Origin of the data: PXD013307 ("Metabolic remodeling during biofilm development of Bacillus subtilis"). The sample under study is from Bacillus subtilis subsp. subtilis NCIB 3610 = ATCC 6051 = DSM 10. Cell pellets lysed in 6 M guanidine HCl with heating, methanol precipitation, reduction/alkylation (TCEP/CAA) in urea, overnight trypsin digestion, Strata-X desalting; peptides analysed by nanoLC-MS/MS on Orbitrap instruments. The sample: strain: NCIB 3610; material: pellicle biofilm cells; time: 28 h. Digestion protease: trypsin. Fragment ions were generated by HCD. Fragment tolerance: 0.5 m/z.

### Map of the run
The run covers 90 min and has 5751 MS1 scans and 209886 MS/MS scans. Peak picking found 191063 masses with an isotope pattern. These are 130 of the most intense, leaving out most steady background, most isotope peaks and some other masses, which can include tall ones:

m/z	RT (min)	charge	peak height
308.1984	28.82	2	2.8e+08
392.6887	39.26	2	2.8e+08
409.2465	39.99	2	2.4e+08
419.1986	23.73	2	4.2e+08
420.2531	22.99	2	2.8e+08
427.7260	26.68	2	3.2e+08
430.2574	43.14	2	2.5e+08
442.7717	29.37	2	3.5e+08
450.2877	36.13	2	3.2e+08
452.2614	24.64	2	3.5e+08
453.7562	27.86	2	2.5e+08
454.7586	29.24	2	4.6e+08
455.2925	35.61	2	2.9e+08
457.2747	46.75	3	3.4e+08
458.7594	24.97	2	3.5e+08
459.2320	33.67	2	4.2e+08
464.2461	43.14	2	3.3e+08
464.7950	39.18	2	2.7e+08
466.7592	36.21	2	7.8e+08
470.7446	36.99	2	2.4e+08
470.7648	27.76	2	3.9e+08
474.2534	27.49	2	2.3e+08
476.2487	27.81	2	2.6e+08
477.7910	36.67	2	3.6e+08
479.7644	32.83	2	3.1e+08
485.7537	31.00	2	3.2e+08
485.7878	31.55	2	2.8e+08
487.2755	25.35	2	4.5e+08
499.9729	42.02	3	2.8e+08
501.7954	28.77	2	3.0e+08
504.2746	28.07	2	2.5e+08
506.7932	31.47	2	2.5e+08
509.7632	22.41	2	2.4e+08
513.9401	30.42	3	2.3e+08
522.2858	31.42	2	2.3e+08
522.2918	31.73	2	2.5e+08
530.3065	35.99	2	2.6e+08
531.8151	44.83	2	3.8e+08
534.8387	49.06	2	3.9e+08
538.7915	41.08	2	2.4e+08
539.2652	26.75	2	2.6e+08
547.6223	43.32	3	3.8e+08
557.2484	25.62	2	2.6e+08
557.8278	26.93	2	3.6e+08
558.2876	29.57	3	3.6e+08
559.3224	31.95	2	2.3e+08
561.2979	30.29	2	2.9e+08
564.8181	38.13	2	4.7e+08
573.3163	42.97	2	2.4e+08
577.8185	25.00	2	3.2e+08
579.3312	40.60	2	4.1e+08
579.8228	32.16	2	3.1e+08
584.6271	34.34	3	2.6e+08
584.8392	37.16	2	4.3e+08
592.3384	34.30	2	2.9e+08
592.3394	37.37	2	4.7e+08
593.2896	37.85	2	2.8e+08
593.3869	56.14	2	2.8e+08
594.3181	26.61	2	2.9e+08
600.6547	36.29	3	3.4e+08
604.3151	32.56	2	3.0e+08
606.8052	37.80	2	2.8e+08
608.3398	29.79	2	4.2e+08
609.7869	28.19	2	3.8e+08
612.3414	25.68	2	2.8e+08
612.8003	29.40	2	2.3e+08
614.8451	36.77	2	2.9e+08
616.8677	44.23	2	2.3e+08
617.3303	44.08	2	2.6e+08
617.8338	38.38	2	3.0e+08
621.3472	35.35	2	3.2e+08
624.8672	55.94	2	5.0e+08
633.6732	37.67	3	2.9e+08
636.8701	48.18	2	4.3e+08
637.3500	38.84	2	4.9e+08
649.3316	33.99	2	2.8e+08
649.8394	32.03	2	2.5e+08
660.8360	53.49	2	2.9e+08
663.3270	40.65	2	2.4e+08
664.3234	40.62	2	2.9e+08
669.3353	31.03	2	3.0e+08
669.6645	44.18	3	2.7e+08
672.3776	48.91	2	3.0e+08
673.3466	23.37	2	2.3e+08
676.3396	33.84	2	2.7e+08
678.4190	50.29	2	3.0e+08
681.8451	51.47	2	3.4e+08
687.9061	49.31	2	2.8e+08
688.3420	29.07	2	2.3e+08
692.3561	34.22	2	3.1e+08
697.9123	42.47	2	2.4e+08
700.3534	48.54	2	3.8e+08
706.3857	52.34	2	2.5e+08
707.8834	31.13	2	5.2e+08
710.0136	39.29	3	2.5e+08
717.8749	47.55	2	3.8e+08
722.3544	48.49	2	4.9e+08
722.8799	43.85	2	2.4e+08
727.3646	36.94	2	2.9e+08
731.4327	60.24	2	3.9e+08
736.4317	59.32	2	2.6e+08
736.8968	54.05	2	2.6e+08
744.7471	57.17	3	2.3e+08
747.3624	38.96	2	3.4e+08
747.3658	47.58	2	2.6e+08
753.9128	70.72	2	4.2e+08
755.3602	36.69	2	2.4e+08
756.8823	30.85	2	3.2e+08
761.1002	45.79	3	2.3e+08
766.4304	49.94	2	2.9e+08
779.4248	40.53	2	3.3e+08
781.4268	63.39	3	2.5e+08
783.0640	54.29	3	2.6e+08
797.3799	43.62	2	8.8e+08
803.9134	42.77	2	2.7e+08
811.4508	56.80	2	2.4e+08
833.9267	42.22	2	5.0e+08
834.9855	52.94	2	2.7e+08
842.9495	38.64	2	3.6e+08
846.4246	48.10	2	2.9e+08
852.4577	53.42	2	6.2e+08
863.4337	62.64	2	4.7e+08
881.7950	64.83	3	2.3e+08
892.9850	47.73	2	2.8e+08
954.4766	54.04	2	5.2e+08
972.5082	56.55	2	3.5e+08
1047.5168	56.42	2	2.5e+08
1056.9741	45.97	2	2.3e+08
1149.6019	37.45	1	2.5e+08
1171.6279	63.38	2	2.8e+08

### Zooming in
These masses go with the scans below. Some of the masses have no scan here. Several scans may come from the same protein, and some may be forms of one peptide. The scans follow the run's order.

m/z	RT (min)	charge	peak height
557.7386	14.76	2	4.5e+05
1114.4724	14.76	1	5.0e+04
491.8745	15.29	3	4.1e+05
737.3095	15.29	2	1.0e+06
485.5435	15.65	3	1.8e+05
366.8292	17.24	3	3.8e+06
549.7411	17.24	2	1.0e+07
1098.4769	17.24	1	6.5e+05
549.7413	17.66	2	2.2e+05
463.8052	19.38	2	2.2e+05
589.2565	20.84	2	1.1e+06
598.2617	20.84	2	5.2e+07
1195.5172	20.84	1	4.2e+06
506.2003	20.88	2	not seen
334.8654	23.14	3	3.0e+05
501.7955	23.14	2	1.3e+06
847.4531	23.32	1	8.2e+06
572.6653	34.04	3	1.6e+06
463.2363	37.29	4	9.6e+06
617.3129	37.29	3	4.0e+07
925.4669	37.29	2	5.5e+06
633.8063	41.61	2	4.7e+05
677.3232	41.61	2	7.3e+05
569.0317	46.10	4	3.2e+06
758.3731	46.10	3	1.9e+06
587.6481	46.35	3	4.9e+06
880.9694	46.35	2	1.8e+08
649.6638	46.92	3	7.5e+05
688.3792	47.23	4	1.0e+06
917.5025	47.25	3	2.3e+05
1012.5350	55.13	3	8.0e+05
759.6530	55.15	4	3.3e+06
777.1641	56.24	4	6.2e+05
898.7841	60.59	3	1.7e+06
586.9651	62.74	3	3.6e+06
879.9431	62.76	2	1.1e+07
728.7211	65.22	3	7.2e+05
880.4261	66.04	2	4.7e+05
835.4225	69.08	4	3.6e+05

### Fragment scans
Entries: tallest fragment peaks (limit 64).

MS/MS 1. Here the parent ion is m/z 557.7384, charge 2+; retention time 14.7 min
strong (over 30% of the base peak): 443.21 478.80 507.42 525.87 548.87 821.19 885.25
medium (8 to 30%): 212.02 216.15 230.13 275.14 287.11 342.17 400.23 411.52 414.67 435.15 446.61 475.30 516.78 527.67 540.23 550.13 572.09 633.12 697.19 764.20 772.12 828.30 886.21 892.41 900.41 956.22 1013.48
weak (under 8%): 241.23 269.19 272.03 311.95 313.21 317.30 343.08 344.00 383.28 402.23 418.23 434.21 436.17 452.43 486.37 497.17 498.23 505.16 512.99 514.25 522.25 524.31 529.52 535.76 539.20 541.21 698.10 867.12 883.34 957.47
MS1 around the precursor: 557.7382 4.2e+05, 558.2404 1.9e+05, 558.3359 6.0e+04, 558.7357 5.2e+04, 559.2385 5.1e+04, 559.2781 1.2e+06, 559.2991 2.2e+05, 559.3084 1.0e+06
Interpreted peaks: b3-H2O+ (212.02), b3+ (230.13), b4-H2O+ (269.19), y2+ (275.14), b4+ (287.11), y6++ (414.67), y3+ (435.15), y3+ iso1 (436.17), y7++ (443.21), y8++ (478.80), y9++ (507.42), prec-H2O++ (548.87), y4+ (550.13), y5+ (697.19), y5+ iso1 (698.10), y6+ (828.30), y7+ (885.25), y7+ iso1 (886.21), y8+ (956.22), y9+ (1013.48)
Candidate: TGAGMM(ox)DC(cam)KK
Confidence: 95%
Source protein: Elongation factor Ts (tsf, P80700)

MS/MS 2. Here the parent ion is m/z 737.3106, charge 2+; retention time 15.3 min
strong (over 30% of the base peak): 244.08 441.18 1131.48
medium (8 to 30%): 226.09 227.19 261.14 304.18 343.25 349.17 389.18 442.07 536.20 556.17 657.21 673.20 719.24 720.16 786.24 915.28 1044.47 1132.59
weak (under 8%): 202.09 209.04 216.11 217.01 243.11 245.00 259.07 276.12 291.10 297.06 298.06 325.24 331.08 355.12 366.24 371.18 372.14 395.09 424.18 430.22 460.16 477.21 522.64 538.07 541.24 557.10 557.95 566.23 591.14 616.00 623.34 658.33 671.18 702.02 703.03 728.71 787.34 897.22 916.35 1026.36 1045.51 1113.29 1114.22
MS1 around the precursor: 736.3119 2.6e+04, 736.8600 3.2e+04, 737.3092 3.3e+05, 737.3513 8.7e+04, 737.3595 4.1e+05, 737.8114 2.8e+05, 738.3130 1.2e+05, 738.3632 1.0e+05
Interpreted peaks: a2+ (216.11), b2-H2O+ (226.09), b2-NH3+ (227.19), b2+ (244.08), y2+ (304.18), b3-H2O+ (325.24), b3+ (343.25), y3-NH3+ (424.18), b4+ (430.22), y3+ (441.18), y3+ iso1 (442.07), b5-H2O+ (541.24), y4+ (556.17), y4+ iso1 (557.10), y9++ (566.23), y5+ (657.21), y5+ iso1 (658.33), b6-NH3+ (671.18), y6+ (786.24), y6+ iso1 (787.34), y7+ (915.28), y7+ iso1 (916.35), y8-H2O+ (1026.36), y8+ (1044.47), y8+ iso1 (1045.51), y9+ (1131.48), y9+ iso1 (1132.59)
Candidate: DQVSEEETN(deam)HER
Confidence: 98%
Source protein: Elongation factor Ts (tsf, P80700)

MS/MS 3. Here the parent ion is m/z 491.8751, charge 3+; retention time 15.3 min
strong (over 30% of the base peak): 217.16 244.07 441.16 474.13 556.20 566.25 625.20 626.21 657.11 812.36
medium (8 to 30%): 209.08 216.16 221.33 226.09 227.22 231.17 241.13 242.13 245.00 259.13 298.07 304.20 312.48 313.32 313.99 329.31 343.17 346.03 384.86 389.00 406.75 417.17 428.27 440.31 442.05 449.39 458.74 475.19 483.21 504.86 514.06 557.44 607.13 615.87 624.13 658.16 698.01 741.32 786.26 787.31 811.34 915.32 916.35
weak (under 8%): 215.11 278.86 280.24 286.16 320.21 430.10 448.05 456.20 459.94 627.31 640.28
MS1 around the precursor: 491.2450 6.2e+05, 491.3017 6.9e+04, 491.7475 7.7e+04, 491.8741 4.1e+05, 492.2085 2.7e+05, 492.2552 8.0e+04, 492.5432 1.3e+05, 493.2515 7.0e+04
Same neutral mass as scan 2, at another charge and at about the same time. Recurring here: that scan's b4+, y2+, y3+, y4+, y5+, y6+, y7+ and y9++.
Interpreted peaks: b2+ (244.07), y4++ (278.86), b5++ (280.24), y2-H2O+ (286.16), y2+ (304.20), y5++ (329.31), b3+ (343.17), b4+ (430.10), y3+ (441.16), y3+ iso1 (442.05), y4+ (556.20), y9++ (566.25), y10++ (615.87), y5-NH3+ (640.28), y5+ (657.11), y5+ iso1 (658.16), y6+ (786.26), y6+ iso1 (787.31), y7+ (915.32), y7+ iso1 (916.35)
Candidate: DQVSEEETN(deam)HER
Confidence: 98%
Source protein: Elongation factor Ts (tsf, P80700)

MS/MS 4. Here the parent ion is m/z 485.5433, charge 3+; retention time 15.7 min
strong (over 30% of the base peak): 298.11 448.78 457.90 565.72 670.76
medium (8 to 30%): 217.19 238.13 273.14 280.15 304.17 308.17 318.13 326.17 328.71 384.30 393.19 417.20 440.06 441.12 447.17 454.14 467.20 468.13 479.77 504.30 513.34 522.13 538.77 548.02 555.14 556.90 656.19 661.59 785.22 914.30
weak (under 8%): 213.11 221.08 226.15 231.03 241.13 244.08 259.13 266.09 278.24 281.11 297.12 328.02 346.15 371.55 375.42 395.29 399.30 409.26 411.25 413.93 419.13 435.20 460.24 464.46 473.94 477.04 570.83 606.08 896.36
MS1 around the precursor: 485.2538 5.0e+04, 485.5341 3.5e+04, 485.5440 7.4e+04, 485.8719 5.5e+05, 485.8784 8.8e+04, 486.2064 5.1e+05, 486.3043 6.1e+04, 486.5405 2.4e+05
Interpreted peaks: no assignments
Candidate: unidentified

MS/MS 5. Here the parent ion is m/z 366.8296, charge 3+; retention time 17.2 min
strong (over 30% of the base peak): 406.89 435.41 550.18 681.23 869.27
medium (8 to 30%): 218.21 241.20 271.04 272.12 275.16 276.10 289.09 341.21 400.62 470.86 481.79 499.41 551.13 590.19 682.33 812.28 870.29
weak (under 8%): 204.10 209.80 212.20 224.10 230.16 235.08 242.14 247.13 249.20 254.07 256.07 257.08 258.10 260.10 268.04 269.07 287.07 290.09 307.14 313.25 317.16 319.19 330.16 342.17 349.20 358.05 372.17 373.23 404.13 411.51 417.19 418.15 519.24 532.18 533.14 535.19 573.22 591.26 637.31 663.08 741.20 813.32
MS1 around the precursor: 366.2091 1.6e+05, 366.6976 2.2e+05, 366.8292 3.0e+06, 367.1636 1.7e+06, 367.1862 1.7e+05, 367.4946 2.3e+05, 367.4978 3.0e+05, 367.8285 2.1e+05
Relative to scan 1, this peptide measures about 16.00 Da lighter. The peaks in common include scan 1's b3+, b4+, y2+ and y4+. Moved by the same mass, divided by the ion's charge: that scan's y5+ to 681.23, y6+ to 812.28, y6++ to 406.89, y7+ to 869.27, y7++ to 435.41.
Interpreted peaks: y3++ (218.21), b3+ (230.16), b4-H2O+ (269.07), y2+ (275.16), b4+ (287.07), y5++ (341.21), y6++ (406.89), y3-H2O+ (417.19), y7++ (435.41), y8++ (470.86), y9++ (499.41), y4-H2O+ (532.18), y4+ (550.18), y4+ iso1 (551.13), y5+ (681.23), y5+ iso1 (682.33), y6+ (812.28), y6+ iso1 (813.32), y7+ (869.27), y7+ iso1 (870.29)
Candidate: TGAGMMDC(cam)KK
Confidence: 99%
Source protein: Elongation factor Ts (tsf, P80700)

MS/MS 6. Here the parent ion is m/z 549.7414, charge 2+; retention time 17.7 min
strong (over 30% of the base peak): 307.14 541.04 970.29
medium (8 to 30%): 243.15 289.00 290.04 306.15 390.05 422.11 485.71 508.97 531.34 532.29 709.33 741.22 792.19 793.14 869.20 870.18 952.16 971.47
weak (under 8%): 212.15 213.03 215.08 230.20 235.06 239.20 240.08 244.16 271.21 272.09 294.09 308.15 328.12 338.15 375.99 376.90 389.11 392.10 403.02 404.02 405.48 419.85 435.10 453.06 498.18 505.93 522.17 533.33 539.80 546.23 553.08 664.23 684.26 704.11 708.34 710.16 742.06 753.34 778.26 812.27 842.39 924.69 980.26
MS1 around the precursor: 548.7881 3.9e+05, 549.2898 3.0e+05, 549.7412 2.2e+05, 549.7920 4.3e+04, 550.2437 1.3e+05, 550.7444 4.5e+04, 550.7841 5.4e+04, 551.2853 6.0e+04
Interpreted peaks: b2-H2O+ (212.15), b2+ (230.20), y2-H2O+ (289.00), y2+ (307.14), y3+ (422.11), y9++ (485.71), prec-H2O++ (541.04), b6+ (546.23), y4+ (553.08), y5+ (684.26), y6+ (741.22), y6+ iso1 (742.06), b8+ (792.19), b8+ iso1 (793.14), y7+ (812.27), y8+ (869.20), y8+ iso1 (870.18), b9+ (952.16), y9+ (970.29), y9+ iso1 (971.47)
Candidate: KTGAGMMDC(cam)K
Confidence: 99%
Source protein: Elongation factor Ts (tsf, P80700)

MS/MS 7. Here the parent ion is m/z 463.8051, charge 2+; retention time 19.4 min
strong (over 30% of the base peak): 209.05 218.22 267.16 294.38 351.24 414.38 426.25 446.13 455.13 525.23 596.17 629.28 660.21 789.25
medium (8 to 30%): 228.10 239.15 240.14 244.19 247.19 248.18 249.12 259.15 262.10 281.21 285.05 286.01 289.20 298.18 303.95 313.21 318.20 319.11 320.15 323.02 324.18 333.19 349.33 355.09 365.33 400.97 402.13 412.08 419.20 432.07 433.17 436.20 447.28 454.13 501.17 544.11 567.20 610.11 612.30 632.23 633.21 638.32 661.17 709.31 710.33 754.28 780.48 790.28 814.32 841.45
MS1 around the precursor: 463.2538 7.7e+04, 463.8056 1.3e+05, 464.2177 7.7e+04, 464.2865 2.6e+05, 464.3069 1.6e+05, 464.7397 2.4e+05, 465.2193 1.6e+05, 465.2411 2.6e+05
Interpreted peaks: y2+ (218.22), b2-NH3+ (281.21), y3+ (289.20), b2+ (298.18), y4+ (402.13), y7++ (414.38), b3+ (426.25), prec-H2O++ (455.13), y5+ (501.17), b4+ (525.23), y6+ (629.28), b5+ (638.32), b6+ (709.31), b6+ iso1 (710.33), b7+ (780.48)
Candidate: VK(but)QVIAAK
Confidence: 90%
Source protein: Elongation factor Ts (tsf, P80700)

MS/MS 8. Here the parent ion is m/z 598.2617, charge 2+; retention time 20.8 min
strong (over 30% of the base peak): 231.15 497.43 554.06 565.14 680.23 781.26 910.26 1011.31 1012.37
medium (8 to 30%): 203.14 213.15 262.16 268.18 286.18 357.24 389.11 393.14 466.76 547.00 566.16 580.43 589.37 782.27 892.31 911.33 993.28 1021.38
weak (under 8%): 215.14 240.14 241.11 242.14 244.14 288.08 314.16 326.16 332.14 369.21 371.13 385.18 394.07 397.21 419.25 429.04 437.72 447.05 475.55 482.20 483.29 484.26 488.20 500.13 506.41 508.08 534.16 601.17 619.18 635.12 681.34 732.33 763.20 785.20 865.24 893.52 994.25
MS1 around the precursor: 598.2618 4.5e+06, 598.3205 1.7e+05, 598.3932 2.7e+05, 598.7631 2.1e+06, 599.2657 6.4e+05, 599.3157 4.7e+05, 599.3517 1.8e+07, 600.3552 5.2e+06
Interpreted peaks: y2-H2O+ (244.14), y2+ (262.16), b3-H2O+ (268.18), b3+ (286.18), y3+ (393.14), y3+ iso1 (394.07), b4-H2O+ (397.21), a5+ (488.20), y4+ (508.08), y5+ (565.14), y5+ iso1 (566.16), prec-H2O++ (589.37), y6+ (680.23), y6+ iso1 (681.34), y7-H2O+ (763.20), y7+ (781.26), y7+ iso1 (782.27), b8-H2O+ (785.20), y8-H2O+ (892.31), y8+ (910.26), y8+ iso1 (911.33), y9-H2O+ (993.28), y9+ (1011.31), y9+ iso1 (1012.37), a10+ (1021.38)
Candidate: ALTETDGDMDK
Confidence: 99%
Source protein: Elongation factor Ts (tsf, P80700)

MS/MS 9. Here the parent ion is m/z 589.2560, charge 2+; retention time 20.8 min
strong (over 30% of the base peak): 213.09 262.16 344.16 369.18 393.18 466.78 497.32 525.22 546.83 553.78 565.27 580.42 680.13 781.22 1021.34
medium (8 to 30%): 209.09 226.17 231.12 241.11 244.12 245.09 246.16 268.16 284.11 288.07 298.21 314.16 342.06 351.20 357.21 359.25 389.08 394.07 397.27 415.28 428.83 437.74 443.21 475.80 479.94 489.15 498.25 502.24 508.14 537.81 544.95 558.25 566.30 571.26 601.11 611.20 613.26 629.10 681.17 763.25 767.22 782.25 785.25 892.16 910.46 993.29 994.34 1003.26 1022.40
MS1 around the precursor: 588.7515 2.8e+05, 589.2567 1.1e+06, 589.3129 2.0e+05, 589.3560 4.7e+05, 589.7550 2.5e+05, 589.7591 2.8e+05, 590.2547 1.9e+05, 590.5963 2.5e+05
Compared with scan 8, this peptide measures about 18.01 Da lighter. Recurring here: scan 8's y2+, y3+, y4+, y5+, y6+, y7+ and y8+. Moved by the same mass: that scan's b3+ to 268.16, y9+ to 993.29.
Interpreted peaks: y2-H2O+ (244.12), y2+ (262.16), b3+ (268.16), a4+ (369.18), y3+ (393.18), y3+ iso1 (394.07), b4+ (397.27), y9++ (497.32), y4+ (508.14), y10++ (553.78), y5+ (565.27), y5+ iso1 (566.30), prec-H2O++ (580.42), b6+ (613.26), y6+ (680.13), y6+ iso1 (681.17), y7+ (781.22), y7+ iso1 (782.25), b8+ (785.25), y8+ (910.46), y9+ (993.29), y9+ iso1 (994.34)
Candidate: ALT(-h2o)ETDGDMDK
Confidence: 55%
Next best: ALTET(-h2o)DGDMDK, 20%; ALTE(-h2o)TDGDMDK, 10%
These differ only in where the modification sits.
Source protein: Elongation factor Ts (tsf, P80700)

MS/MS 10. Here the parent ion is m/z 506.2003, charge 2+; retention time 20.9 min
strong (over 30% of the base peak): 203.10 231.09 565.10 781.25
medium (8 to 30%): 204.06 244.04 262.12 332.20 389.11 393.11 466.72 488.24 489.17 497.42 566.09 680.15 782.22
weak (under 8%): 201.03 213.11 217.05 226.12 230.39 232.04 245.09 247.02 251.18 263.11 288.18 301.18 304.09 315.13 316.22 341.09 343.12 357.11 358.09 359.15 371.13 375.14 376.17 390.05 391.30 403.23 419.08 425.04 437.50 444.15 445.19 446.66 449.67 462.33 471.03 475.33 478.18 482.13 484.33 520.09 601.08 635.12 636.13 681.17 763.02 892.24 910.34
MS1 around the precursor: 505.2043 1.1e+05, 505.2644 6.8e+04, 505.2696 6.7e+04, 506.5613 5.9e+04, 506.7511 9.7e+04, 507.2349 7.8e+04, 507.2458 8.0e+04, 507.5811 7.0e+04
Compared with scan 8, this peptide measures about 184.12 Da lighter. The peaks in common include that scan's y2+, y3+, y5+, y6+, y7+ and y8+.
Interpreted peaks: a2+ (203.10), b2-H2O+ (213.11), b2+ (231.09), y2-H2O+ (244.04), y2+ (262.12), a3+ (304.09), b3+ (332.20), y3-H2O+ (375.14), y3+ (393.11), prec-H2O++ (497.42), y5+ (565.10), y5+ iso1 (566.09), b6-H2O+ (601.08), y6+ (680.15), y6+ iso1 (681.17), y7+ (781.25), y7+ iso1 (782.22), y8-H2O+ (892.24), y8+ (910.34)
Candidate: TETDGDMDK
Confidence: 99%
Source protein: Elongation factor Ts (tsf, P80700)

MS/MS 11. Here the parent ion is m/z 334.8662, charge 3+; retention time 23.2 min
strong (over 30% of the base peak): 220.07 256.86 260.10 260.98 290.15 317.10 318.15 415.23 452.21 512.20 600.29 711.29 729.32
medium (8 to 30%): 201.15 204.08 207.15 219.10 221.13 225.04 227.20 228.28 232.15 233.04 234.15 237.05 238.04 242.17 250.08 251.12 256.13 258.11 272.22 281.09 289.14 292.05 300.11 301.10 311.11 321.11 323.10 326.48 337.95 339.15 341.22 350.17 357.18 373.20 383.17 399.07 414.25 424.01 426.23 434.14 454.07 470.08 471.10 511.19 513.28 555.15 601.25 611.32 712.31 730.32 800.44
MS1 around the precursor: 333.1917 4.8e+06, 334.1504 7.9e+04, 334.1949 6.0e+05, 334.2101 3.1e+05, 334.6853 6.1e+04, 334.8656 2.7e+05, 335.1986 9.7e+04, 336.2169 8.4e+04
Interpreted peaks: y2-H2O+ (242.17), b3+ (256.13), y2+ (260.10), y5++ (281.09), y3+ (373.20)
Candidate: IAAEGSTLIK
Confidence: 95%
Source protein: Elongation factor Ts (tsf, P80700)

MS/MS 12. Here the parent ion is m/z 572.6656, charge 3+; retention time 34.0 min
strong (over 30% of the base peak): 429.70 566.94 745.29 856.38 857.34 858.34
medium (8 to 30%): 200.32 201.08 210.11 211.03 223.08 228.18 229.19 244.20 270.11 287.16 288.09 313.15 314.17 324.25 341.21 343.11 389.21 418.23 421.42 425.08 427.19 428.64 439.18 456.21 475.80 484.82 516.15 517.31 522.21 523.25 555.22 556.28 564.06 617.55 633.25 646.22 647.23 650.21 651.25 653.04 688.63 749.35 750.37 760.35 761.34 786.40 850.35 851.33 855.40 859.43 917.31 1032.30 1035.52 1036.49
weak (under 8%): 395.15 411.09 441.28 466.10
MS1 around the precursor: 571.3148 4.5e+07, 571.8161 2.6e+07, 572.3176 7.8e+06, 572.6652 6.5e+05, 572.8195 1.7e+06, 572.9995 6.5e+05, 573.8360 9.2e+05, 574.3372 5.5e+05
Interpreted peaks: a3+ (313.15), b3+ or b6++ (341.21), b7-H2O++ (389.21), b4-NH3+ (395.15), b5-NH3+ (466.10), y4+ (522.21), prec-H2O+++ (566.94), y10++ (617.55), y5-NH3+ (633.25), y5+ (650.21), y5+ iso1 (651.25), y11++ (653.04), y12++ (688.63), y13++ (745.29), y6+ (749.35), y6+ iso1 (750.37), y7+ (850.35), y7+ iso1 (851.33), y9+ (1035.52), y9+ iso1 (1036.49)
Candidate: QVIAAK(but)NATVQTFVR
Confidence: 80%
Source protein: Elongation factor Ts (tsf, P80700), if the peptide is right

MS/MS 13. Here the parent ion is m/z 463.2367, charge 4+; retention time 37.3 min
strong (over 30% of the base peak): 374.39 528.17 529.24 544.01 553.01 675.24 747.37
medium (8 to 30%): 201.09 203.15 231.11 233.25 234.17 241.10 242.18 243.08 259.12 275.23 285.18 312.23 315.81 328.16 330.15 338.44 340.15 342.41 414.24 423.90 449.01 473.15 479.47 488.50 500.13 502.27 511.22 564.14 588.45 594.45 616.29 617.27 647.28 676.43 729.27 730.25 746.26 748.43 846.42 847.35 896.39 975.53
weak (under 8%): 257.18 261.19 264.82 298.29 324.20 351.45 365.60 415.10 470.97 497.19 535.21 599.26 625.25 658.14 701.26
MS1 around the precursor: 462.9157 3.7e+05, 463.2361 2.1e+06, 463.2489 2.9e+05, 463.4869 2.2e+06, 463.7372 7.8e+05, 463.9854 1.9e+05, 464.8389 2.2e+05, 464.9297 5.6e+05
Interpreted peaks: b4++ (264.82), y2+ (275.23), b2+ (285.18), y3+ or y6++ (374.39), b3+ (414.24), b3+ iso1 (415.10), y7++ (423.90), y8++ (488.50), y4+ (502.27), b4-NH3+ (511.22), b4+ (528.17), b4+ iso1 (529.24), y9++ (553.01), y10++ (588.45), y5-NH3+ (599.26), y5+ (616.29), y5+ iso1 (617.27), a5+ (647.28), b5+ (675.24), b5+ iso1 (676.43), b6-NH3+ or y6-H2O+ (729.27), b6+ (746.26), y6+ (747.37), y6+ iso1 (748.43), y7+ (846.42), y8+ (975.53)
Candidate: RQENFAEEVMNQVKK
Confidence: 99%
Source protein: Elongation factor Ts (tsf, P80700)

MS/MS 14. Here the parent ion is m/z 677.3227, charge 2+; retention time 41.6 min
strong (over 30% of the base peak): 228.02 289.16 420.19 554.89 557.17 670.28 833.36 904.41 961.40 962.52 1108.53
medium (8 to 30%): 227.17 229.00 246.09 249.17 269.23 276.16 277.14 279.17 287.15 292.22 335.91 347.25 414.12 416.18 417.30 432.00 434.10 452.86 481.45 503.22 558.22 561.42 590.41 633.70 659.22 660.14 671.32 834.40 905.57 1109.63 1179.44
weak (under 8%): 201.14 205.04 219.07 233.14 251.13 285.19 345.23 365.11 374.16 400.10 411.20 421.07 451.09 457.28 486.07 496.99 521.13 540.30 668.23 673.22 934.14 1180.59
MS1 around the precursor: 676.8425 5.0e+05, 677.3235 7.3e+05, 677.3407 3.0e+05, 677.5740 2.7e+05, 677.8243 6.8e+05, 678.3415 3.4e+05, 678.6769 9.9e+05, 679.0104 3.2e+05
Interpreted peaks: b3-H2O+ (228.02), b3+ (246.09), y3+ (289.16), y6++ (335.91), a4+ (365.11), y7++ (417.30), y4+ (420.19), y4+ iso1 (421.07), y8++ (452.86), y9++ (481.45), b6-H2O+ (503.22), b6+ (521.13), y5-NH3+ (540.30), y10++ (554.89), y5+ (557.17), y5+ iso1 (558.22), y11++ or b12++ (590.41), y12++ (633.70), prec-H2O++ (668.23), y6+ (670.28), y6+ iso1 (671.32), y7+ (833.36), y7+ iso1 (834.40), y8+ (904.41), y8+ iso1 (905.57), y9+ (961.40), y9+ iso1 (962.52), y10+ (1108.53), y10+ iso1 (1109.63), b12+ or y11+ (1179.44)
Candidate: SSAFGAYLHMGGR
Confidence: 99%
Source protein: Elongation factor Ts (tsf, P80700)

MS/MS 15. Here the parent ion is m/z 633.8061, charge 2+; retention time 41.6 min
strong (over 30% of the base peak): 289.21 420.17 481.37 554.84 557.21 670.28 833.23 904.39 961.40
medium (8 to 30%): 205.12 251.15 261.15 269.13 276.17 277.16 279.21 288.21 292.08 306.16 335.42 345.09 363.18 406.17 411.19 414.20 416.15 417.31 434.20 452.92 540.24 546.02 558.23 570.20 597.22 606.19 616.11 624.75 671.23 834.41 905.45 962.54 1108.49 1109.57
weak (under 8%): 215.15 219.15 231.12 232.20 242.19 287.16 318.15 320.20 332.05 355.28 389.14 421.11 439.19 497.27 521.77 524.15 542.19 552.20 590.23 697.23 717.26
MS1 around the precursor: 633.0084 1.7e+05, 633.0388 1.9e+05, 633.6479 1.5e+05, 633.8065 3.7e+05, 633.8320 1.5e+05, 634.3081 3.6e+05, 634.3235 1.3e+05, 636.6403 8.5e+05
Against scan 14, the neutral mass is about 87.03 Da lighter. The two peak together, so the shorter may have broken off the longer in the ion source. The peaks in common include scan 14's y7+, y7++, y8+, y8++, y9+, y9++, y10+ and y10++. Shifted by that mass, divided by the ion's charge: that scan's b6+ to 434.20 (b5+ here), y12++ to 590.23 (y11++ here).
Interpreted peaks: y2-NH3+ (215.15), b3-H2O+ (288.21), y3+ (289.21), b3+ (306.16), b4-H2O+ (345.09), b4+ (363.18), a5+ (406.17), b5-H2O+ (416.15), y7++ (417.31), y4+ (420.17), y4+ iso1 (421.11), b5+ (434.20), y8++ (452.92), y9++ (481.37), y5-NH3+ (540.24), y10++ (554.84), y5+ (557.21), y5+ iso1 (558.23), y11++ (590.23), b6+ (597.22), prec-H2O++ (624.75), y6+ (670.28), y6+ iso1 (671.23), y7+ (833.23), y7+ iso1 (834.41), y8+ (904.39), y8+ iso1 (905.45), y9+ (961.40), y9+ iso1 (962.54), y10+ (1108.49), y10+ iso1 (1109.57)
Candidate: SAFGAYLHMGGR
Confidence: 99%
Source protein: Elongation factor Ts (tsf, P80700)

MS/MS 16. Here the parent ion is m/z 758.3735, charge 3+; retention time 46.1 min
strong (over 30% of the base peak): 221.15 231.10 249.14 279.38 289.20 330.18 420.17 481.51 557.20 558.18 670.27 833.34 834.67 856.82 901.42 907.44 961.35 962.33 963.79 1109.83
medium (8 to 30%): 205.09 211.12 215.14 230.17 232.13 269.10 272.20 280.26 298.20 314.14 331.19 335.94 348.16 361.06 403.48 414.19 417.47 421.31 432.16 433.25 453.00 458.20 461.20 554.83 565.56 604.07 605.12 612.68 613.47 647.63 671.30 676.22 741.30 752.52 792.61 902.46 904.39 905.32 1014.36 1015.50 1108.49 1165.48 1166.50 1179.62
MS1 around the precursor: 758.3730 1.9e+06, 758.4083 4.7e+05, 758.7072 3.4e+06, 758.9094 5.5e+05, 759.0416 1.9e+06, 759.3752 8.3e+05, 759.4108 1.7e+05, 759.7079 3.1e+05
Against scan 14, the neutral mass is about 919.47 Da heavier. Recurring here: that scan's y4+, y5+, y6+, y7+, y8+, y9+, y10+ and y10++. Moved by the same mass: that scan's b3+ to 1165.48 (b11+ here).
Interpreted peaks: a2+ (221.15), b2-H2O+ or b4++ (231.10), y2+ (232.13), b2+ (249.14), y5++ (279.38), y3+ (289.20), b3-H2O+ (330.18), b3+ (348.16), b7++ (403.48), y4+ (420.17), y4+ iso1 (421.31), a4+ (433.25), b4+ (461.20), y10++ (554.83), y5+ (557.20), y5+ iso1 (558.18), y6+ (670.27), y6+ iso1 (671.30), prec-H2O+++ (752.52), y15++ (792.61), y7+ (833.34), y16++ (856.82), y8+ (904.39), y9+ (961.35), y18++ (963.79), y10+ (1108.49), b11+ (1165.48), b11+ iso1 (1166.50), y11+ (1179.62)
Candidate: FTVLTKDDSSAFGAYLHMGGR
Confidence: 99%
Source protein: Elongation factor Ts (tsf, P80700)

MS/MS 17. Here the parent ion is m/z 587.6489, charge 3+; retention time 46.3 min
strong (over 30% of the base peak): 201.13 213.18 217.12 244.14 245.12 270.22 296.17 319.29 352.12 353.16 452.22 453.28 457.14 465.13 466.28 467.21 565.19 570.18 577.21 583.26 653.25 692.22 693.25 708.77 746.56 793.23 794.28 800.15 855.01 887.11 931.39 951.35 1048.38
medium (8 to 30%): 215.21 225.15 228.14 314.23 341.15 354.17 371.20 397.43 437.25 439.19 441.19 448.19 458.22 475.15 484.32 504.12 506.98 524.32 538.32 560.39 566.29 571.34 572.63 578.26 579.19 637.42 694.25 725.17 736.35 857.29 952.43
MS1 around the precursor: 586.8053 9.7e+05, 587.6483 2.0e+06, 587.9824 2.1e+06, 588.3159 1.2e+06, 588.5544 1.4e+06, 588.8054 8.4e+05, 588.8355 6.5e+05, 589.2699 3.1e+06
Interpreted peaks: b3+ (270.22), y4+ (448.19), b5-H2O+ (466.28), b5+ (484.32), y10-H2O++ (524.32), y5+ (577.21), b6+ (583.26), y6+ (692.22), y14++ (746.56), y7+ (793.23), y9+ (951.35), y9+ iso1 (952.43)
Candidate: IGVLTVLNGTTDEETAK
Confidence: 99%
Source protein: Elongation factor Ts (tsf, P80700)

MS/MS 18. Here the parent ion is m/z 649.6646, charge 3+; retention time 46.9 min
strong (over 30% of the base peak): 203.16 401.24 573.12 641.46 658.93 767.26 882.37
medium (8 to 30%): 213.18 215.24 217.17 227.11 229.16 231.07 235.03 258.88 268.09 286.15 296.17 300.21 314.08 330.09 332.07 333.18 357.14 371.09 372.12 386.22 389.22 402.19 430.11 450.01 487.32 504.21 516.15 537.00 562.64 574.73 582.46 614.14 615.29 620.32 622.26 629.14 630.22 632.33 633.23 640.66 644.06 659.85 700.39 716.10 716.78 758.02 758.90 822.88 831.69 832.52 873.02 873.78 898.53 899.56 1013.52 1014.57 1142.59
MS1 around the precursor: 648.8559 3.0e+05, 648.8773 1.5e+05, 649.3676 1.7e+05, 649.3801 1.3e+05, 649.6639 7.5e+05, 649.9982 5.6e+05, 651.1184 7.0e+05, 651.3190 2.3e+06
Interpreted peaks: b3-H2O+ (268.09), b3+ (286.15), y3+ (401.24), y9++ (573.12), b11-H2O++ (615.29), y10++ (630.22), y11++ (658.93), y6+ (700.39), y12++ or b13++ (716.78), y13++ (767.26), y14++ (831.69), y15++ (882.37), y7+ (898.53), y8+ (1013.52), y8+ iso1 (1014.57)
Candidate: ALTETDGDMDK(but)AIDLLR
Confidence: 80%
Source protein: Elongation factor Ts (tsf, P80700), if the peptide is right

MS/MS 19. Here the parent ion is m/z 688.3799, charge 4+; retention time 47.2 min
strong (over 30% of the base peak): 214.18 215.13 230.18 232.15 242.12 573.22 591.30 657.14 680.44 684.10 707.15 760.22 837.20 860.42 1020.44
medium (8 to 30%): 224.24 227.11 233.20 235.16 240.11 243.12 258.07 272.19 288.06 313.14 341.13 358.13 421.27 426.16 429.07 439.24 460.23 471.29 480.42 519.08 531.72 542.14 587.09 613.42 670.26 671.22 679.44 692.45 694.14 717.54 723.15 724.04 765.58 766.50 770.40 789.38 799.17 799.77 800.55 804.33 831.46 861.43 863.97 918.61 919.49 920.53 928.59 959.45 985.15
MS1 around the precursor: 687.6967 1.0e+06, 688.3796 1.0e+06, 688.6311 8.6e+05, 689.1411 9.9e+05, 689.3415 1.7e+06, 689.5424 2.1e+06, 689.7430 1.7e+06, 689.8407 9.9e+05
Interpreted peaks: a2+ or y2-H2O+ (214.18), y2+ (232.15), b2+ (242.12), b4-NH3+ (439.24), y4+ (460.23), y8++ (480.42), y5-H2O+ (573.22), y5+ (591.30), y18+++ (680.44), prec-H2O++++ (684.10), y12++ (707.15), y6+ (789.38), y22+++ (837.20), y7+ (860.42), y7+ iso1 (861.43), y15++ (863.97), y8+ (959.45), y18++ (1020.44)
Candidate: QILTQQALQEGKPENIVAK(but)MVEGR
Confidence: 90%
Source protein: Elongation factor Ts (tsf, P80700)

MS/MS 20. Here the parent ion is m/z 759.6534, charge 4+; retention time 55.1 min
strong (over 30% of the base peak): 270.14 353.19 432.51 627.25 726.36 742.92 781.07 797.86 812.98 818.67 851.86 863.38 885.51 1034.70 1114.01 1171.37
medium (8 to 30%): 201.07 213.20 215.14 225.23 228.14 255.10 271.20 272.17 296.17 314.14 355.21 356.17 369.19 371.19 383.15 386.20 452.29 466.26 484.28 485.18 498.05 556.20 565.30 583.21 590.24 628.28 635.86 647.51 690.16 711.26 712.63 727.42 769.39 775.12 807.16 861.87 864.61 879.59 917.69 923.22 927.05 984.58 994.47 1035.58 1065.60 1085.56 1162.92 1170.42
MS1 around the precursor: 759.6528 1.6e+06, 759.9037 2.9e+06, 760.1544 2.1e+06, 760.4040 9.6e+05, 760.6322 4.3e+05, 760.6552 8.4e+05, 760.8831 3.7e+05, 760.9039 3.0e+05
Compared with scan 17, the neutral mass is about 1274.66 Da heavier. Shared peaks include that scan's b3+, b5+ and b6+.
Interpreted peaks: y2-NH3+ (255.10), b3+ (270.14), y2+ (272.17), y6++ (314.14), a4+ (355.21), b4+ (383.15), y3+ (386.20), b5-H2O+ (466.26), b5+ (484.28), y4+ (485.18), y5+ (556.20), b6-H2O+ (565.30), b6+ (583.21), y6+ (627.25), y6+ iso1 (628.28), y12++ (647.51), y7+ (726.36), y7+ iso1 (727.42), y21+++ (742.92), y22+++ (781.07), y15++ (797.86), y23+++ (818.67), y16++ (861.87), y8+ (863.38), y9+ (994.47), y19++ (1034.70), y10+ (1065.60), y21++ (1114.01), y22++ (1170.42)
Candidate: IGVLTVLNGTTDEETAKDIAMHVAAVNPR
Confidence: 99%
Source protein: Elongation factor Ts (tsf, P80700)

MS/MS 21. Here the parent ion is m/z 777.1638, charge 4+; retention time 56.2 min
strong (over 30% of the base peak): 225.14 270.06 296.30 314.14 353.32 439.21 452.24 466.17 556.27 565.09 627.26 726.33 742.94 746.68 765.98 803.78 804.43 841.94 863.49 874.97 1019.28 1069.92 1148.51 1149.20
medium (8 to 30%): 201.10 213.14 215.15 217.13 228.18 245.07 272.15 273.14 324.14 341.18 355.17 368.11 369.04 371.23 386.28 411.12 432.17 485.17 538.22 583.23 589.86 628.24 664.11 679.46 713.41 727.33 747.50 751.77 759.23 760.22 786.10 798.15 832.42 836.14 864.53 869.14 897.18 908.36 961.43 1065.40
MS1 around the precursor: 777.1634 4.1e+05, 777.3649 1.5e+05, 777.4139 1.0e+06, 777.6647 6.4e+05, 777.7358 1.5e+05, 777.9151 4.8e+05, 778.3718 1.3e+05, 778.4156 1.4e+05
Relative to scan 20, this peptide measures about 70.04 Da heavier. The peaks in common include that scan's y3+, y4+, y5+, y6+, y6++, y7+, y8+ and y10+. Shifted by that mass, divided by the ion's charge: scan 20's y15++ to 832.42, y16++ to 897.18, y19++ to 1069.92, y21+++ to 765.98, y23+++ to 841.94.
Interpreted peaks: b3+ (270.06), y2+ (272.15), y6++ (314.14), a4+ (355.17), y3-H2O+ (368.11), y3+ (386.28), y8++ (432.17), y4+ (485.17), y5-H2O+ (538.22), y5+ (556.27), b6+ (583.23), y11++ (589.86), y6+ (627.26), y6+ iso1 (628.24), y7+ (726.33), y7+ iso1 (727.33), y21+++ (765.98), y15++ (832.42), y23+++ (841.94), y8+ (863.49), y8+ iso1 (864.53), y24+++ (874.97), y16++ (897.18), y17++ (961.43), y18++ (1019.28), y10+ (1065.40), y19++ (1069.92), y21++ (1148.51)
Candidate: IGVLTVLNGTTDEETAK(but)DIAMHVAAVNPR
Confidence: 85%
Source protein: Elongation factor Ts (tsf, P80700)

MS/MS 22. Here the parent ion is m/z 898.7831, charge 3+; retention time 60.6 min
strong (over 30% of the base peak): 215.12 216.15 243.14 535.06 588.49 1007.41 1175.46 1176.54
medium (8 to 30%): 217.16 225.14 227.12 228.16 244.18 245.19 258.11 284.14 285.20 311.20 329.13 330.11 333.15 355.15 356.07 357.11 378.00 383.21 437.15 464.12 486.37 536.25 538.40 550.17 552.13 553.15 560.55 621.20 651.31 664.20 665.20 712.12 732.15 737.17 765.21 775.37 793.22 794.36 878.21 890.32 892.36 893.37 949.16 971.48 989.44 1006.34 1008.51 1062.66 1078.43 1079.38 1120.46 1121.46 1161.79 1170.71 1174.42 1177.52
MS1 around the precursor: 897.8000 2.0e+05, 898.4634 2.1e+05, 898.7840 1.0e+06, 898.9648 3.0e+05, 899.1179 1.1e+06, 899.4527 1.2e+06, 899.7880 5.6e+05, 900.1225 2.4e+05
Interpreted peaks: a2+ (215.12), b2+ (243.14), y2-H2O+ (258.11), y3+ (333.15), y4+ (464.12), y5+ (535.06), y5+ iso1 (536.25), y11++ (588.49), y6+ (664.20), y7+ (793.22), y8+ (892.36), b9-H2O+ (989.44), y19++ (1006.34), b9+ or y9+ (1007.41), y20++ (1062.66), y10+ (1078.43), y10+ iso1 (1079.38), b10+ (1120.46), b10+ iso1 (1121.46), y11+ (1175.46), y11+ iso1 (1176.54)
Candidate: ELLNTLADHLLANTPADVEEAMGQ(deam)K
Confidence: 98%
Source protein: Elongation factor Ts (tsf, P80700)

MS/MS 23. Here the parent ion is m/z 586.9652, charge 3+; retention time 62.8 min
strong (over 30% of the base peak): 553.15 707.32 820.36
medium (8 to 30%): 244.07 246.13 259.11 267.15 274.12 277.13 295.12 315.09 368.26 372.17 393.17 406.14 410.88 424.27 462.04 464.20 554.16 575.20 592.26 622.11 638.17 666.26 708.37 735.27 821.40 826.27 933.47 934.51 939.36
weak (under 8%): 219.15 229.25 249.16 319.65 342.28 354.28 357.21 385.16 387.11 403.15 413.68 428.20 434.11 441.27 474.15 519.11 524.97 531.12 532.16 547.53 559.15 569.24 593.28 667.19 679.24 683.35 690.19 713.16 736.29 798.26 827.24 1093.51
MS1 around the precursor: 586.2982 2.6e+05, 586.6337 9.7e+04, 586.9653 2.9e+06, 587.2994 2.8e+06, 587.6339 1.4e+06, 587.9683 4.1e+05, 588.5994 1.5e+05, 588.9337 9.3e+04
Interpreted peaks: y2+ (246.13), a2+ (267.15), b2-H2O+ or b4++ (277.13), b2+ (295.12), y6++ (354.28), y3+ (393.17), b3-H2O+ (406.14), y7++ (410.88), y4+ (464.20), b4+ (553.15), b4+ iso1 (554.16), y5-NH3+ or b9-H2O++ (575.20), y5+ (592.26), y5+ iso1 (593.28), b5+ (666.26), b5+ iso1 (667.19), y6+ (707.32), y6+ iso1 (708.37), y7+ (820.36), y7+ iso1 (821.40), b6+ (826.27), b6+ iso1 (827.24), y8+ (933.47), y8+ iso1 (934.51), b7+ (939.36), y9+ (1093.51)
Candidate: FFEEIC(cam)LLDQAFVK
Confidence: 99%
Source protein: Elongation factor Ts (tsf, P80700)

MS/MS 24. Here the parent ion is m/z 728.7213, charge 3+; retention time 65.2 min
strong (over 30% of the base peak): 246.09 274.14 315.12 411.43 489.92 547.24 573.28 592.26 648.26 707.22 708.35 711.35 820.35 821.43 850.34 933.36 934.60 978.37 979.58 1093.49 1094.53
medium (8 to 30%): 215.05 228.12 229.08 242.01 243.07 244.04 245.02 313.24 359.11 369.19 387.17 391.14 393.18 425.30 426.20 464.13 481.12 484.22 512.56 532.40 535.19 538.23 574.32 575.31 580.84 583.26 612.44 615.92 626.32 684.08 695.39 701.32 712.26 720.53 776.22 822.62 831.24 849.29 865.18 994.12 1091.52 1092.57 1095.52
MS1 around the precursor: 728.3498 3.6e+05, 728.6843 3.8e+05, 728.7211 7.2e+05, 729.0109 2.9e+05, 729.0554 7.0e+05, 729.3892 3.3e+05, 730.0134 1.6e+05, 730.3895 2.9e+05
Compared with scan 23, the neutral mass is about 425.27 Da heavier. Recurring here: that scan's y2+, y3+, y4+, y5+, y6+, y7+, y8+ and y9+. Moved by the same mass: scan 23's b4+ to 978.37 (b7+ here), b5+ to 1091.52 (b8+ here).
Interpreted peaks: b2+ or y2-H2O+ (228.12), y2-NH3+ (229.08), y2+ (246.09), y3+ (393.18), b6++ (425.30), b3+ (426.20), y4+ (464.13), b7++ (489.92), y9++ (547.24), b4+ (573.28), y5+ (592.26), b9++ (626.32), y6+ (707.22), y6+ iso1 (708.35), y7+ (820.35), b6+ (849.29), y8+ (933.36), b7+ (978.37), b8+ (1091.52), b8+ iso1 (1092.57), y9+ (1093.49)
Candidate: LNK(but)FFEEIC(cam)LLDQAFVK
Confidence: 85%
Source protein: Elongation factor Ts (tsf, P80700)

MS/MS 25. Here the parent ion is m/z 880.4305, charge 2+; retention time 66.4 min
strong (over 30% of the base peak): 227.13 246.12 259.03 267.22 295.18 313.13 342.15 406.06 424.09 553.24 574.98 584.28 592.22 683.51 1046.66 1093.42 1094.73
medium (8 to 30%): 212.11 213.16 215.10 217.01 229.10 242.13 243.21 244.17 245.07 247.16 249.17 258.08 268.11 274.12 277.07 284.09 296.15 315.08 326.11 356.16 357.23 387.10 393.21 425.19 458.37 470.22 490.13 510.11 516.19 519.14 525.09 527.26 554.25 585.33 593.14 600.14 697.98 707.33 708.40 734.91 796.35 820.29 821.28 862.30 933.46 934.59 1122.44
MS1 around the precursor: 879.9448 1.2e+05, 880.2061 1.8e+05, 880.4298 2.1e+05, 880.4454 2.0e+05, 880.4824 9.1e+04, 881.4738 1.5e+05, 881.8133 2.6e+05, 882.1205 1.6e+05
Against scan 23, this peptide measures about 0.97 Da heavier. Shared peaks include that scan's b2+, b4+, y2+ and y3+.
Interpreted peaks: y2-NH3+ (229.10), y2+ (246.12), a2+ (267.22), b2-H2O+ (277.07), b2+ (295.18), y3+ (393.21), b3-H2O+ (406.06), b3+ (424.09), a4+ (525.09), b4+ (553.24), y9+ (1094.73)
Candidate: FFEEIC(cam)LLDQ(deam)AFVK
Confidence: 70%
Next best: FFEEIC(cam)LLDQAFVK as its M+1 isotope, 10%
The 1 Da shift has two readings: isotope or deamidation.
Source protein: Elongation factor Ts (tsf, P80700), if the peptide is right

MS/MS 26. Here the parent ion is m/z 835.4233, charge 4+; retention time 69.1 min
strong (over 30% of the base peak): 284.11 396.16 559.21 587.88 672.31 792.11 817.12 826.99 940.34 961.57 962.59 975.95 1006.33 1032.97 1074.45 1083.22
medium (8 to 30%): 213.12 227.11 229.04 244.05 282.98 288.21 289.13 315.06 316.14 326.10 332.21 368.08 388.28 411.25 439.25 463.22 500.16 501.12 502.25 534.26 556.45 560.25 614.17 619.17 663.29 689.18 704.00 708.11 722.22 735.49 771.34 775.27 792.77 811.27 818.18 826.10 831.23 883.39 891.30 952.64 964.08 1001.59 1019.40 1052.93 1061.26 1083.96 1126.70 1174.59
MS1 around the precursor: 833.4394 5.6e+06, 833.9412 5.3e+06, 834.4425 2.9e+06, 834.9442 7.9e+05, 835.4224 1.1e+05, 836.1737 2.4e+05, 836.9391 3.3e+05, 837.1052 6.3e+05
Interpreted peaks: b2-NH3+ (227.11), b2+ (244.05), b3-NH3+ (284.11), y3+ (332.21), b6++ (388.28), y4+ (463.22), y5+ (534.26), y11++ (587.88), y6+ (663.29), b6+ or y7-NH3+ (775.27), y7+ (792.11), b22+++ (817.12), b14++ (826.99), prec-H2O++++ (831.23), b15++ (883.39), y8+ (891.30), b16++ (940.34), b17++ (975.95), b8+ (1001.59), y9+ (1006.33), b18++ or y28+++ (1032.97), b19++ (1083.22), y11+ (1174.59)
Candidate: NEGFK(but)ELLNTLADHLLANTPADVEEAMGQK
Confidence: 40%
Source protein: Elongation factor Ts (tsf, P80700), if the peptide is right

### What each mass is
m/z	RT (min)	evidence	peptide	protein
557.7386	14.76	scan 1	TGAGMM(ox)DC(cam)KK	tsf
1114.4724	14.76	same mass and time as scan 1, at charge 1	TGAGMM(ox)DC(cam)KK	tsf
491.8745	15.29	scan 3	DQVSEEETN(deam)HER	tsf
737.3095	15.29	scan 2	DQVSEEETN(deam)HER	tsf
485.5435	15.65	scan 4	unlabelled	-
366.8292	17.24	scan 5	TGAGMMDC(cam)KK	tsf
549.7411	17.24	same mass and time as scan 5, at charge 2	TGAGMMDC(cam)KK	tsf
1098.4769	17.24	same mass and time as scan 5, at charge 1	TGAGMMDC(cam)KK	tsf
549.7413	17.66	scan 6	KTGAGMMDC(cam)K	tsf
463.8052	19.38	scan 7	VK(but)QVIAAK	tsf
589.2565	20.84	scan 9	ALT(-h2o)ETDGDMDK (site uncertain)	tsf
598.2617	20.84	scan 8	ALTETDGDMDK	tsf
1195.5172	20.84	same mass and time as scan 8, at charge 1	ALTETDGDMDK	tsf
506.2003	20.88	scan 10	TETDGDMDK	tsf
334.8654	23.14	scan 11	IAAEGSTLIK	tsf
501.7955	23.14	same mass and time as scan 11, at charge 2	IAAEGSTLIK	tsf
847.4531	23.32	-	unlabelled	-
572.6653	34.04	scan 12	QVIAAK(but)NATVQTFVR (uncertain)	tsf, if the peptide is right
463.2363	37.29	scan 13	RQENFAEEVMNQVKK	tsf
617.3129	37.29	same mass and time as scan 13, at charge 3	RQENFAEEVMNQVKK	tsf
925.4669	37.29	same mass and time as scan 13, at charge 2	RQENFAEEVMNQVKK	tsf
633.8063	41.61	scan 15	SAFGAYLHMGGR	tsf
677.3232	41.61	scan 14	SSAFGAYLHMGGR	tsf
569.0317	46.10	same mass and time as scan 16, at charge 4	FTVLTKDDSSAFGAYLHMGGR	tsf
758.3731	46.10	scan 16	FTVLTKDDSSAFGAYLHMGGR	tsf
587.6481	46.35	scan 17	IGVLTVLNGTTDEETAK	tsf
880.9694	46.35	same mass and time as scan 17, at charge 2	IGVLTVLNGTTDEETAK	tsf
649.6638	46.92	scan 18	ALTETDGDMDK(but)AIDLLR (uncertain)	tsf, if the peptide is right
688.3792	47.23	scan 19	QILTQQALQEGKPENIVAK(but)MVEGR	tsf
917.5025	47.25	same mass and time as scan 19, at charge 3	QILTQQALQEGKPENIVAK(but)MVEGR	tsf
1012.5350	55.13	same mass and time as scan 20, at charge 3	IGVLTVLNGTTDEETAKDIAMHVAAVNPR	tsf
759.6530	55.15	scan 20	IGVLTVLNGTTDEETAKDIAMHVAAVNPR	tsf
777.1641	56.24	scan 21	IGVLTVLNGTTDEETAK(but)DIAMHVAAVNPR	tsf
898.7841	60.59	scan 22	ELLNTLADHLLANTPADVEEAMGQ(deam)K	tsf
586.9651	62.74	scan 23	FFEEIC(cam)LLDQAFVK	tsf
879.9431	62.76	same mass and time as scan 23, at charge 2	FFEEIC(cam)LLDQAFVK	tsf
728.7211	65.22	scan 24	LNK(but)FFEEIC(cam)LLDQAFVK	tsf
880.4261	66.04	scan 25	FFEEIC(cam)LLDQ(deam)AFVK (uncertain)	tsf, if the peptide is right
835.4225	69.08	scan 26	NEGFK(but)ELLNTLADHLLANTPADVEEAMGQK (only a guess)	tsf, if the peptide is right

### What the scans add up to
- Scans 1, 2, 3, 5, 6, 7, 8, 9, 10, 11, 13, 14, 15, 16, 17, 19, 20, 21, 22, 23 and 24: 17 peptides of Elongation factor Ts (tsf, P80700). These scans cover residues 14-35, 55-64, 90-114, 141-190, 195-247, 253-260 and 279-293 of its 293 residues. Scans 12, 18, 25 and 26 may belong here too.